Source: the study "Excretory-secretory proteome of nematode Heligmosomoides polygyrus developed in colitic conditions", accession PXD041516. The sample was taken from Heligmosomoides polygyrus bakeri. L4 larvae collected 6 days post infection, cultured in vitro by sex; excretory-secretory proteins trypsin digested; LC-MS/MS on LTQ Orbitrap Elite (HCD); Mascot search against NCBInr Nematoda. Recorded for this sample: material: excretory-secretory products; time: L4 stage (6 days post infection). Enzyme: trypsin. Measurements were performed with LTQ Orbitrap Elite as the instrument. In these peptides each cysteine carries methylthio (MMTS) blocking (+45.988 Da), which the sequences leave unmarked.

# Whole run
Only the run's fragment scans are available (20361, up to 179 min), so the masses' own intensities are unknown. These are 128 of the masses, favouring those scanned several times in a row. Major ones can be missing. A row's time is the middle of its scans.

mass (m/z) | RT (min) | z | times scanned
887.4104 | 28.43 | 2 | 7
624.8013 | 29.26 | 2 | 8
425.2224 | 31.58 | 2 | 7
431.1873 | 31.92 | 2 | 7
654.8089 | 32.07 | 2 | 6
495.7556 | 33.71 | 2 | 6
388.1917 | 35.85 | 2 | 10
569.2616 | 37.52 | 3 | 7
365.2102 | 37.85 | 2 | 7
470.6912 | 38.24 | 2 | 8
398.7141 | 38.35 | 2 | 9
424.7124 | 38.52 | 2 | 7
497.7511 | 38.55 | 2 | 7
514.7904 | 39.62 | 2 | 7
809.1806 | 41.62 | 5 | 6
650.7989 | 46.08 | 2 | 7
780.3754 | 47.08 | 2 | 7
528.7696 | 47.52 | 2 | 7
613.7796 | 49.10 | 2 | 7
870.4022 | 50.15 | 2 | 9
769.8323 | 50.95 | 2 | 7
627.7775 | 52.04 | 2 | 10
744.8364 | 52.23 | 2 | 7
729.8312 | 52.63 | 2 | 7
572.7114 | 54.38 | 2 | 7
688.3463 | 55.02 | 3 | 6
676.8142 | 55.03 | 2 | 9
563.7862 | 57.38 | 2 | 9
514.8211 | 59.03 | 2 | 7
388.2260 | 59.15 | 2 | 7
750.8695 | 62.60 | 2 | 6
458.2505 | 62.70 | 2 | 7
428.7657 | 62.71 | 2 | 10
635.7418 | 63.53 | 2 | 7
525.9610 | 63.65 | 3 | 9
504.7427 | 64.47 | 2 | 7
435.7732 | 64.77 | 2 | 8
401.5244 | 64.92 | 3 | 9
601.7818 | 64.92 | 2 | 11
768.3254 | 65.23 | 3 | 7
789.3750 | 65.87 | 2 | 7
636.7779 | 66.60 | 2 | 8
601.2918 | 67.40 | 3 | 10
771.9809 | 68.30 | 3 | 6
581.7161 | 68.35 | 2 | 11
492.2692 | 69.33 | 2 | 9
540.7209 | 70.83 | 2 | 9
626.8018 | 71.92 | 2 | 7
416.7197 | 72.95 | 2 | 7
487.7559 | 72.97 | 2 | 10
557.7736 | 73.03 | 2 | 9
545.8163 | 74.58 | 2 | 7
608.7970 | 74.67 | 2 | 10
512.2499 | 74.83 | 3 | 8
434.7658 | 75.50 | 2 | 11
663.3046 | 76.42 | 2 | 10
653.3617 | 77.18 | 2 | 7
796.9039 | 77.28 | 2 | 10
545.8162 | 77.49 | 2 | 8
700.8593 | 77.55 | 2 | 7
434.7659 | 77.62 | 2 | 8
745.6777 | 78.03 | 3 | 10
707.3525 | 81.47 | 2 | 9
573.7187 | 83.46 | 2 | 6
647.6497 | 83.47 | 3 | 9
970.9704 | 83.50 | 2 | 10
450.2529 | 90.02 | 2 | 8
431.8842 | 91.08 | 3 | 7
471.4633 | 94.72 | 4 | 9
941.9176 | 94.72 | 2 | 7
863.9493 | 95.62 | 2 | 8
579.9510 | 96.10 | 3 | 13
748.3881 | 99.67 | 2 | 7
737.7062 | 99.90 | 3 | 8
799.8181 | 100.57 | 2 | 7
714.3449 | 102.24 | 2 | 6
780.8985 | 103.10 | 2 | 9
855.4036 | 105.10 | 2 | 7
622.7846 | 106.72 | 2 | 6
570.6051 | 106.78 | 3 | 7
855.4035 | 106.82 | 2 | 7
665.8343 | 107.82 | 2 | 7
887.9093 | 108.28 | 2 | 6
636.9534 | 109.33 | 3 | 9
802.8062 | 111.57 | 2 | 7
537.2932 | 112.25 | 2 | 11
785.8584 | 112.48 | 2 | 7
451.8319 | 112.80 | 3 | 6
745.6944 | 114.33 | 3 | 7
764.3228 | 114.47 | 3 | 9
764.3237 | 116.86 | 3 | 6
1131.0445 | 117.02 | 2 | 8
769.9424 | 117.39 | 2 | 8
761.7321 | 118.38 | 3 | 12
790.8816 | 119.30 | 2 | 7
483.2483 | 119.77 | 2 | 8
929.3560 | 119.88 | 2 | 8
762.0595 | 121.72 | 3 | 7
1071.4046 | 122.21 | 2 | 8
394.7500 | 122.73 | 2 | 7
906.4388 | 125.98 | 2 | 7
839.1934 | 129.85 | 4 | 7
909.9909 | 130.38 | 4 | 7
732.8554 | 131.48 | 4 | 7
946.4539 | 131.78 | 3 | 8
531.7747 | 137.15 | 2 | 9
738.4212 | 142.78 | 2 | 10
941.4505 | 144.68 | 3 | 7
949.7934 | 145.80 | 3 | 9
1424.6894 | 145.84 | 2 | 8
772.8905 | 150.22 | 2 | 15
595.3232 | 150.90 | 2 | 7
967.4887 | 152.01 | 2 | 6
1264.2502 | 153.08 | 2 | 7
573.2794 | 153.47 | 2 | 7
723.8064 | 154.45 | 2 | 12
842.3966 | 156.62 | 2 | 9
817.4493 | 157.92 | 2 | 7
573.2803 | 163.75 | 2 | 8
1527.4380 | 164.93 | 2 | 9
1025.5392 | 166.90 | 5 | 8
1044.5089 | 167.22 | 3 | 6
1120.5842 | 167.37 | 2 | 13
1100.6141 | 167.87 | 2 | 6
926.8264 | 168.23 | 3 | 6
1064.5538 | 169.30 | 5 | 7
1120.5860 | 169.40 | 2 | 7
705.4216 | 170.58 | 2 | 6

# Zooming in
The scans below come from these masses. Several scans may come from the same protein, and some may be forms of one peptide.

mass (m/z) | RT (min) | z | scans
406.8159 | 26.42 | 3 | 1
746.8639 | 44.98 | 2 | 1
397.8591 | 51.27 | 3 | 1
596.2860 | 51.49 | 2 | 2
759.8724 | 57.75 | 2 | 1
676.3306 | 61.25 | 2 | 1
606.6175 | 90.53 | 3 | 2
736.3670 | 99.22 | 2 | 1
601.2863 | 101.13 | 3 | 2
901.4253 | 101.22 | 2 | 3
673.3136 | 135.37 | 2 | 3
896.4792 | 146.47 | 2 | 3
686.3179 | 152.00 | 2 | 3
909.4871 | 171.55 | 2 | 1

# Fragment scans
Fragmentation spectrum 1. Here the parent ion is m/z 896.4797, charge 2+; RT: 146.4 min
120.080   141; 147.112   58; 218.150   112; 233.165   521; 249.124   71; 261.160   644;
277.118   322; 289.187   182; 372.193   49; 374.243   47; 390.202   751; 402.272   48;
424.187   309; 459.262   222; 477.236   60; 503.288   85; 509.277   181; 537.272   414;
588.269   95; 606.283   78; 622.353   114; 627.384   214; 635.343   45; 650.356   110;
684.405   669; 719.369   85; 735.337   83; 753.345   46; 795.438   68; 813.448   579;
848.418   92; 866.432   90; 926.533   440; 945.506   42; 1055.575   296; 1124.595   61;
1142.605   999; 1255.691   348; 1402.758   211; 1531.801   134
Best hit: IFEFLSEIEGPAGLAAK
Conf.: high
Peaks accounted for: imm F at 120.08, y1 at 147.11, y2 at 218.15, a2 at 233.17, internal FE-28 at 249.12, b2 at 261.16, internal FE at 277.12, y3 at 289.19, b3-18 at 372.19, b3 at 390.20, y4 at 402.27, internal FEF at 424.19, internal EFLS at 477.24, a4 at 509.28, b4 at 537.27, y7 at 627.38, b5 at 650.36, y8 at 684.41, y9-18 at 795.44, y9 at 813.45, b7-18 at 848.42, b7 at 866.43, y10 at 926.53, y11 at 1055.58, y12-18 at 1124.60, y12 at 1142.61, y13 at 1255.69, y14 at 1402.76, y15 at 1531.80

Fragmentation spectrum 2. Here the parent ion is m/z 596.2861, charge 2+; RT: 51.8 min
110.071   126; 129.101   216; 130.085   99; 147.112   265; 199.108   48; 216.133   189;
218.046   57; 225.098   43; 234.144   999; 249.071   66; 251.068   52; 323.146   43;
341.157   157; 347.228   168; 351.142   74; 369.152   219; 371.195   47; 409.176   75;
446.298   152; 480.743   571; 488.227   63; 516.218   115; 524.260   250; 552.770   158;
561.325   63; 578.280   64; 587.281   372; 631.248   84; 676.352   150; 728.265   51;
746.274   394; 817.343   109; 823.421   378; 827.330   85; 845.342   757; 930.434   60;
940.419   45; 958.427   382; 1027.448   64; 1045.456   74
Best hit: SGSHFDDVISK
Conf.: high
Peaks accounted for: imm H at 110.07, y1-18 at 129.10, y1-17 at 130.09, y1 at 147.11, y2-18 at 216.13, internal SH at 225.10, y2 at 234.14, a4 at 341.16, y3 at 347.23, b4-18 at 351.14, b4 at 369.15, y4 at 446.30, y8^2+ at 480.74, a5 at 488.23, b5 at 516.22, y9^2+ at 524.26, y10^2+ at 552.77, y5 at 561.33, prec-18^2+ at 587.28, b6 at 631.25, y6 at 676.35, b7-18 at 728.27, b7 at 746.27, a8 at 817.34, y7 at 823.42, b8-18 at 827.33, b8 at 845.34, a9 at 930.43, b9-18 at 940.42, b9 at 958.43, b10-18 at 1027.45, b10 at 1045.46

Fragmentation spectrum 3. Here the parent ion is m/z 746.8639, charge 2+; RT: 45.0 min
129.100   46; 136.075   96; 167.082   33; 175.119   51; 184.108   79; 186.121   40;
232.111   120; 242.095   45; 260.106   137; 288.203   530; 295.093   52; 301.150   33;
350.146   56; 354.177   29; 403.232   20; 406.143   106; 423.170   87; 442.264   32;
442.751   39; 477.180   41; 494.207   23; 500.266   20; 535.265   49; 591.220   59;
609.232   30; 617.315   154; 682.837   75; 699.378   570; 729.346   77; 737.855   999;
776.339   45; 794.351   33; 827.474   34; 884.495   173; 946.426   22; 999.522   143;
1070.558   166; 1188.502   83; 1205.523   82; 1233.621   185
Best hit: QMYADGKPQADIR
Conf.: high
Peaks accounted for: imm Y at 136.08, y1 at 175.12, a2 at 232.11, b2-18 at 242.10, b2 at 260.11, y2 at 288.20, internal DGK at 301.15, y3 at 403.23, b3-17 at 406.14, b3 at 423.17, y8^2+ at 442.75, b4-17 at 477.18, b4 at 494.21, y9^2+ at 500.27, b5-18 at 591.22, b5 at 609.23, y11^2+ at 617.32, y12^2+ at 682.84, y6 at 699.38, prec-18^2+ at 737.86, b7-18 at 776.34, b7 at 794.35, y7 at 827.47, y8 at 884.50, y9 at 999.52, y10 at 1070.56, b11-17 at 1188.50, b11 at 1205.52, y11 at 1233.62

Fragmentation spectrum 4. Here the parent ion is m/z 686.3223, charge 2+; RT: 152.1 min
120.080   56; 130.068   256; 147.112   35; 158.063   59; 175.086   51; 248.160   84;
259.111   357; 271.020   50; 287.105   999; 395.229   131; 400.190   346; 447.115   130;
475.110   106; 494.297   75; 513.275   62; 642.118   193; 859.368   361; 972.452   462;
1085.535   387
Best hit: [Delta:H(2)C(2)]-MEILCTDVFTK
Conf.: medium
Peaks accounted for: imm F at 120.08, a1 at 130.07, y1 at 147.11, b1 at 158.06, y2 at 248.16, a2 at 259.11, b2 at 287.11, y3 at 395.23, b3 at 400.19, y4 at 494.30, b4 at 513.28, y7 at 859.37, y8 at 972.45, y9 at 1085.54

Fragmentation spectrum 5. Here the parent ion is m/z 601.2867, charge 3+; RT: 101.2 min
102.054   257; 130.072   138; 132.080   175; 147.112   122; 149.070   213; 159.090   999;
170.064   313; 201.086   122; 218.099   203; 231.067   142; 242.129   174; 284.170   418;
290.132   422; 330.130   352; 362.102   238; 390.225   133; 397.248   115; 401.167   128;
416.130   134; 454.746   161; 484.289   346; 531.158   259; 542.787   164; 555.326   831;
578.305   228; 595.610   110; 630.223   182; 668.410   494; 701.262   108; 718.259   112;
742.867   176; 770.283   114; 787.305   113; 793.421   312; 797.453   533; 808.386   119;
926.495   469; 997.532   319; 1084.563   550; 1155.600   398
Best hit: WMDDVASAEEIASLHK
Conf.: high
Peaks accounted for: imm E at 102.05, y1 at 147.11, imm W at 159.09, internal AE at 201.09, y2 at 284.17, a2 at 290.13, internal DDV at 330.13, internal MDD at 362.10, y7-18^2+ at 390.23, internal DDVA at 401.17, y8-18^2+ at 454.75, y4 at 484.29, y10^2+ at 542.79, y5 at 555.33, y11^2+ at 578.31, prec-17^3+ at 595.61, y6 at 668.41, y14^2+ at 742.87, b7-18 at 787.31, y7 at 797.45, y15^2+ at 808.39, y8 at 926.50, y9 at 997.53, y10 at 1084.56, y11 at 1155.60

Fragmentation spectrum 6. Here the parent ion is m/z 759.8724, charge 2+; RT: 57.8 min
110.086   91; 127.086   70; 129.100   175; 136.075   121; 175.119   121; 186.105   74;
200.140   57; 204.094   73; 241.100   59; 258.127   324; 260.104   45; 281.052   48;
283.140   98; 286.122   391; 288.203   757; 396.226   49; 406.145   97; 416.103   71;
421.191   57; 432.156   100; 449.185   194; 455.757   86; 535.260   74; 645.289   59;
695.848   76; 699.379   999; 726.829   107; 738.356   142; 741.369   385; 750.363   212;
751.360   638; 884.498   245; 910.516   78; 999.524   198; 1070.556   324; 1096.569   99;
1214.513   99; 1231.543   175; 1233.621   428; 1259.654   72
Against scan 3, this peptide measures about 26.02 Da heavier. The peaks in common include scan 3's y1, y2, y6, y8, y9, y10 and y11. Moved by the same mass: that scan's b2 to 286.12, b3 to 449.19, b11 to 1231.54.
Best hit: [Delta:H(2)C(2)]-QMYADGKPQADIR
Conf.: medium
Peaks accounted for: a1 at 127.09, imm Y at 136.08, y1 at 175.12, a2 at 258.13, b2 at 286.12, y2 at 288.20, a3 at 421.19, b3-17 at 432.16, b3 at 449.19, y6 at 699.38, prec-17^2+ at 751.36, y8 at 884.50, y9 at 999.52, y10 at 1070.56, b11-17 at 1214.51, b11 at 1231.54, y11 at 1233.62

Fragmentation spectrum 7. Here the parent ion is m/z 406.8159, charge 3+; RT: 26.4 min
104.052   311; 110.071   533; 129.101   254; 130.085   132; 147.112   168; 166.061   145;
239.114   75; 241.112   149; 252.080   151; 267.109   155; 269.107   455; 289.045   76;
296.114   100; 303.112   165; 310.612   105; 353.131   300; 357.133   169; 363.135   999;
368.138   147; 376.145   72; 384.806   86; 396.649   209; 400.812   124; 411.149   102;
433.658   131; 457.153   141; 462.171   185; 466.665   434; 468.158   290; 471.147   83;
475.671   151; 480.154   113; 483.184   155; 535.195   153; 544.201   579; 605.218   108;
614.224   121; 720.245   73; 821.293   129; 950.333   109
Best hit: MHETDHDGCK
Conf.: high
Peaks accounted for: imm M at 104.05, imm H at 110.07, y1-18 at 129.10, y1-17 at 130.09, y1 at 147.11, internal HE-28 at 239.11, a2 at 241.11, internal HE at 267.11, b2 at 269.11, y5^2+ at 303.11, y3 at 353.13, y9^3+ at 363.14, b6^2+ at 376.15, prec-18^3+ at 400.81, y7^2+ at 411.15, b7^2+ at 433.66, b8^2+ at 462.17, y8-18^2+ at 466.67, y4 at 468.16, y8^2+ at 475.67, internal HETD at 483.18, y9-18^2+ at 535.20, y9^2+ at 544.20, y5 at 605.22, b5 at 614.22, y6 at 720.25, y7 at 821.29, y8 at 950.33

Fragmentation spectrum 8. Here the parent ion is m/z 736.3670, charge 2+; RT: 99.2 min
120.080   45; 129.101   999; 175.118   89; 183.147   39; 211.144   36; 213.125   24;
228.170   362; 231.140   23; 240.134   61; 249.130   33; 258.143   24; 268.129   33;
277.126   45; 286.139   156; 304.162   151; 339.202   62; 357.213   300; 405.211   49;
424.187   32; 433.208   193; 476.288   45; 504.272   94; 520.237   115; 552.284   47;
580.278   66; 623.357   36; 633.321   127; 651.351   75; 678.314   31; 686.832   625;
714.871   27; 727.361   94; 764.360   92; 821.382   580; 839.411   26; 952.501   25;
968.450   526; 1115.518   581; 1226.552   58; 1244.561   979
Best hit: VKEFFGMLSEER
Conf.: high
Peaks accounted for: imm F at 120.08, y1 at 175.12, b2-17 at 211.14, b2 at 228.17, internal KE-18 at 240.13, internal KE at 258.14, y2 at 304.16, b3-18 at 339.20, b3 at 357.21, internal KEF at 405.21, internal EFF at 424.19, y3 at 433.21, y4 at 520.24, internal KEFF at 552.28, a5 at 623.36, y5 at 633.32, b5 at 651.35, y11-17^2+ at 678.31, y11^2+ at 686.83, prec-18^2+ at 727.36, y6 at 764.36, y7 at 821.38, b7 at 839.41, b8 at 952.50, y8 at 968.45, y9 at 1115.52, y10-18 at 1226.55, y10 at 1244.56

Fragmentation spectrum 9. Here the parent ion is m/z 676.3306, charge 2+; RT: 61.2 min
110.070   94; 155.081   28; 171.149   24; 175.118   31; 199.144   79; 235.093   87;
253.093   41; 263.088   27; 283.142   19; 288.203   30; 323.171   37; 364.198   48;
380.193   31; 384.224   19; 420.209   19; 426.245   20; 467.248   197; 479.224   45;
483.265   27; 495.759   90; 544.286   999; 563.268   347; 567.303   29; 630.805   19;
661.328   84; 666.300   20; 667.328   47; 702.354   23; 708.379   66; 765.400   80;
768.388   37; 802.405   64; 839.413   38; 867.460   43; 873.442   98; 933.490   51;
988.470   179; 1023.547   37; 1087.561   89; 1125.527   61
Best hit: [Delta:H(2)C(2)]-SLHDAGNVDELR
Conf.: fairly high
Peaks accounted for: imm H at 110.07, y1 at 175.12, a2 at 199.14, y2 at 288.20, b3 at 364.20, b4 at 479.22, y10^2+ at 563.27, prec-18^2+ at 667.33, y7 at 802.41, y8 at 873.44, y9 at 988.47, y10 at 1125.53

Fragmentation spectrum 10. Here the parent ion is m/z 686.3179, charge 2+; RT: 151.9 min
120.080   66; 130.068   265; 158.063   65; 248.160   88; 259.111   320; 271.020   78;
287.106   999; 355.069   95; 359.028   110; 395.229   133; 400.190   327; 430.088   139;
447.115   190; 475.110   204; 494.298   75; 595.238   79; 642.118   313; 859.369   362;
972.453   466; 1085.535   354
Best hit: [Delta:H(2)C(2)]-MEILCTDVFTK
Conf.: medium
Peaks accounted for: imm F at 120.08, a1 at 130.07, b1 at 158.06, y2 at 248.16, a2 at 259.11, b2 at 287.11, y3 at 395.23, b3 at 400.19, y4 at 494.30, y7 at 859.37, y8 at 972.45, y9 at 1085.54

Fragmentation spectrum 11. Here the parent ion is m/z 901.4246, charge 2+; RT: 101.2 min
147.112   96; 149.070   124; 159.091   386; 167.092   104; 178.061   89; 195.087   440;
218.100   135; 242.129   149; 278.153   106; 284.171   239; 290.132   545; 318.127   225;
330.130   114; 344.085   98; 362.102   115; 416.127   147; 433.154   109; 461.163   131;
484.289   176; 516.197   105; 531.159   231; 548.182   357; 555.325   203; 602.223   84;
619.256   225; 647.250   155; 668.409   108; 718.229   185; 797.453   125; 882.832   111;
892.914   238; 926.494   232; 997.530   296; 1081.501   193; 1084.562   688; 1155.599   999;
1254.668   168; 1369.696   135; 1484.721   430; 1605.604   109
The same neutral mass as scan 5, in a different charge state and at about the same time. Shared peaks include that scan's y4, y5, y6, y7, y8, y9, y10 and y11.
Best hit: WMDDVASAEEIASLHK
Conf.: high
Peaks accounted for: y1 at 147.11, imm W at 159.09, y2 at 284.17, a2 at 290.13, b2 at 318.13, internal DDV at 330.13, internal MDD at 362.10, b3 at 433.15, y4 at 484.29, b4 at 548.18, y5 at 555.33, a5 at 619.26, b5 at 647.25, y6 at 668.41, y7 at 797.45, prec-17^2+ at 892.91, y8 at 926.49, y9 at 997.53, y10 at 1084.56, y11 at 1155.60, y12 at 1254.67, y13 at 1369.70, y14 at 1484.72

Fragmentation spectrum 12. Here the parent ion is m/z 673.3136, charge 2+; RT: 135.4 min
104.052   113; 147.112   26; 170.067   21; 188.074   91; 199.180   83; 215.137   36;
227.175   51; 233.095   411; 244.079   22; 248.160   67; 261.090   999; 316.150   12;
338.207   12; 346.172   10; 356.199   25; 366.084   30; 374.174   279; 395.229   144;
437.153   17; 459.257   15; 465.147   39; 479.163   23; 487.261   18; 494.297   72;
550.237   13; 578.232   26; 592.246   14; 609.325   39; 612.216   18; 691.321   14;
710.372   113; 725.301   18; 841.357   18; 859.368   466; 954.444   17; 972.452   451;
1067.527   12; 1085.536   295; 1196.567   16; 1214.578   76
Best hit: MEILCTDVFTK
Conf.: high
Peaks accounted for: imm M at 104.05, y1 at 147.11, internal IL-28 at 199.18, internal IL at 227.18, a2 at 233.10, y2 at 248.16, b2 at 261.09, internal TDV at 316.15, b3 at 374.17, y3 at 395.23, internal CTDV at 465.15, internal LCTD at 479.16, b4 at 487.26, y4 at 494.30, y5 at 609.33, y6 at 710.37, y7-18 at 841.36, y7 at 859.37, y8-18 at 954.44, y8 at 972.45, y9-18 at 1067.53, y9 at 1085.54, y10-18 at 1196.57, y10 at 1214.58

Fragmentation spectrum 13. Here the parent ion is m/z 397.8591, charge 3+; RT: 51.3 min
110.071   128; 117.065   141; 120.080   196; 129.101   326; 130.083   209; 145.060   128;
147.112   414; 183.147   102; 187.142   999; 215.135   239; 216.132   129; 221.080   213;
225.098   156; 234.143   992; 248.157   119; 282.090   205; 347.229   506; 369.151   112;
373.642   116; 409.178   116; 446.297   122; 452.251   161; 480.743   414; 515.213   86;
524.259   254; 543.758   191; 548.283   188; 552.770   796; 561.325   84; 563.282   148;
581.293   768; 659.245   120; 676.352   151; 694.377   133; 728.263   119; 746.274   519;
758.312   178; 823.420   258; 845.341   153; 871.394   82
The same neutral mass as scan 2, in a different charge state. Shared peaks include that scan's y3, y4, y5, y6, y7, y8^2+, y9^2+ and y10^2+.
Best hit: SGSHFDDVISK
Conf.: high
Peaks accounted for: imm H at 110.07, a2 at 117.07, imm F at 120.08, y1-18 at 129.10, b2 at 145.06, y1 at 147.11, y2-18 at 216.13, internal SH at 225.10, y2 at 234.14, y3 at 347.23, b4 at 369.15, b7^2+ at 373.64, y4 at 446.30, y8^2+ at 480.74, y9^2+ at 524.26, y10^2+ at 552.77, y5 at 561.33, y6 at 676.35, b7-18 at 728.26, b7 at 746.27, y7 at 823.42, b8 at 845.34

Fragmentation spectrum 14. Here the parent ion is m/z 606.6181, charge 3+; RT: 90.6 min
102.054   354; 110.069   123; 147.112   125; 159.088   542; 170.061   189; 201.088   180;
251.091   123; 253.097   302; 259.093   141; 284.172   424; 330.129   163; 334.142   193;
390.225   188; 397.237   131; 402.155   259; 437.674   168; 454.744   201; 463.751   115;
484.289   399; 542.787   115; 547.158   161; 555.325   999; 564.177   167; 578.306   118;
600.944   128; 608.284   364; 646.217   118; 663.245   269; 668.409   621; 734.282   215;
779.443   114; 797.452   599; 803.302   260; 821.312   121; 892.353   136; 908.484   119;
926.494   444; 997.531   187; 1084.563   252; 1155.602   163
Against scan 5, the neutral mass is about 15.99 Da heavier. The peaks in common include scan 5's y6, y7, y8, y9, y10, y10^2+, y11 and y11^2+.
Best hit: WM[Oxidation]DDVASAEEIASLHK
Conf.: high
Peaks accounted for: imm E at 102.05, y1 at 147.11, internal AE at 201.09, internal EE at 259.09, y2 at 284.17, internal DDV at 330.13, y7-18^2+ at 390.23, y8-18^2+ at 454.74, y8^2+ at 463.75, y4 at 484.29, y10^2+ at 542.79, y5 at 555.33, b4 at 564.18, y11^2+ at 578.31, prec-17^3+ at 600.94, b5 at 663.25, y6 at 668.41, b6 at 734.28, y7-18 at 779.44, y7 at 797.45, b7-18 at 803.30, b7 at 821.31, b8 at 892.35, y8-18 at 908.48, y8 at 926.49, y9 at 997.53, y10 at 1084.56, y11 at 1155.60

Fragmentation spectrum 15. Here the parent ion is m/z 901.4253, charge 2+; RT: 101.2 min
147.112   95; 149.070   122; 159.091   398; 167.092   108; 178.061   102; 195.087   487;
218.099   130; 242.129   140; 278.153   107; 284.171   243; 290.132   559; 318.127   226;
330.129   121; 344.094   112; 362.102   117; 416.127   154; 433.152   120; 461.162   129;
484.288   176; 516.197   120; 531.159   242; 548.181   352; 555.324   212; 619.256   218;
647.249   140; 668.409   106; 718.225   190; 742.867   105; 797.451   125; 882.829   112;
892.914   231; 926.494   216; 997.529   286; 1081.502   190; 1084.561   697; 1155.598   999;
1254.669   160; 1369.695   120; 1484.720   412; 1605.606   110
The same precursor as scan 11 and at about the same time. Shared peaks include scan 11's y7, y8, y9, y10, y11, y12, y13 and y14.
Best hit: WMDDVASAEEIASLHK
Conf.: high
Peaks accounted for: y1 at 147.11, imm W at 159.09, y2 at 284.17, a2 at 290.13, b2 at 318.13, internal DDV at 330.13, internal MDD at 362.10, b3 at 433.15, y4 at 484.29, b4 at 548.18, y5 at 555.32, a5 at 619.26, b5 at 647.25, y6 at 668.41, y14^2+ at 742.87, y7 at 797.45, prec-17^2+ at 892.91, y8 at 926.49, y9 at 997.53, y10 at 1084.56, y11 at 1155.60, y12 at 1254.67, y13 at 1369.70, y14 at 1484.72

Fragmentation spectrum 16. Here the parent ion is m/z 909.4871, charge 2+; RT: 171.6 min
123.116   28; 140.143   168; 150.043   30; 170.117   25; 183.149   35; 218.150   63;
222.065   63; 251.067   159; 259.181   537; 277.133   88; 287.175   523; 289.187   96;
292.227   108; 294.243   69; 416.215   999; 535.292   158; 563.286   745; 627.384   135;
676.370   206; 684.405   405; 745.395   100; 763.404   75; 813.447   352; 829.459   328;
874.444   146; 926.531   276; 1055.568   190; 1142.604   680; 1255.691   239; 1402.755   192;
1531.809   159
Compared with scan 1, the neutral mass is about 26.01 Da heavier. The peaks in common include that scan's y8, y9, y10, y11, y12, y13, y14 and y15. Shifted by that mass: that scan's b2 to 287.18, b3 to 416.22, b4 to 563.29, b5 to 676.37.
Best hit: [Delta:H(2)C(2)]-IFEFLSEIEGPAGLAAK
Conf.: fairly high
Peaks accounted for: y2 at 218.15, a2 at 259.18, b2 at 287.18, y3 at 289.19, b3 at 416.22, a4 at 535.29, b4 at 563.29, y7 at 627.38, b5 at 676.37, y8 at 684.41, b6-18 at 745.40, b6 at 763.40, y9 at 813.45, y10 at 926.53, y11 at 1055.57, y12 at 1142.60, y13 at 1255.69, y14 at 1402.76, y15 at 1531.81

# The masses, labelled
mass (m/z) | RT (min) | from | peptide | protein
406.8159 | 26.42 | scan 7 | MHETDHDGCK | F-BAR domain-containing protein (A0A3P7ZEG5)
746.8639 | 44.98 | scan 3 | QMYADGKPQADIR | F-BAR domain-containing protein (A0A3P7ZEG5)
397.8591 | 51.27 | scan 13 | SGSHFDDVISK | F-BAR domain-containing protein (A0A3P7ZEG5)
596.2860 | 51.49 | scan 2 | SGSHFDDVISK | F-BAR domain-containing protein (A0A3P7ZEG5)
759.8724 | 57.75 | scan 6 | [Delta:H(2)C(2)]-QMYADGKPQADIR (uncertain) | F-BAR domain-containing protein (A0A3P7ZEG5), if the peptide is right
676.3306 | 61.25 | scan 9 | [Delta:H(2)C(2)]-SLHDAGNVDELR | F-BAR domain-containing protein (A0A3P7ZEG5)
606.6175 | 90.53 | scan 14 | WM[Oxidation]DDVASAEEIASLHK | F-BAR domain-containing protein (A0A3P7ZEG5)
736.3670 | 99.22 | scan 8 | VKEFFGMLSEER | F-BAR domain-containing protein (A0A3P7ZEG5)
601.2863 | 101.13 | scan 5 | WMDDVASAEEIASLHK | F-BAR domain-containing protein (A0A3P7ZEG5)
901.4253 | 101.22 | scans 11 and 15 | WMDDVASAEEIASLHK | F-BAR domain-containing protein (A0A3P7ZEG5)
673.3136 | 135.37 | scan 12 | MEILCTDVFTK | F-BAR domain-containing protein (A0A3P7ZEG5)
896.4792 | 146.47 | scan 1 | IFEFLSEIEGPAGLAAK | F-BAR domain-containing protein (A0A3P7ZEG5)
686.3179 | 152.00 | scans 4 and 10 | [Delta:H(2)C(2)]-MEILCTDVFTK (uncertain) | F-BAR domain-containing protein (A0A3P7ZEG5), if the peptide is right
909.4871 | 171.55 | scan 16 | [Delta:H(2)C(2)]-IFEFLSEIEGPAGLAAK | F-BAR domain-containing protein (A0A3P7ZEG5)

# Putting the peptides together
- Scans 1, 2, 3, 5, 7, 8, 9, 11, 12, 13, 14, 15 and 16: 8 peptides of F-BAR domain-containing protein (HPBE_LOCUS9834, A0A3P7ZEG5). These scans cover residues 227-238, 259-269, 297-309, 312-328, 338-363 and 443-465 of its 1629 residues. Scans 4, 6 and 10 may belong here too.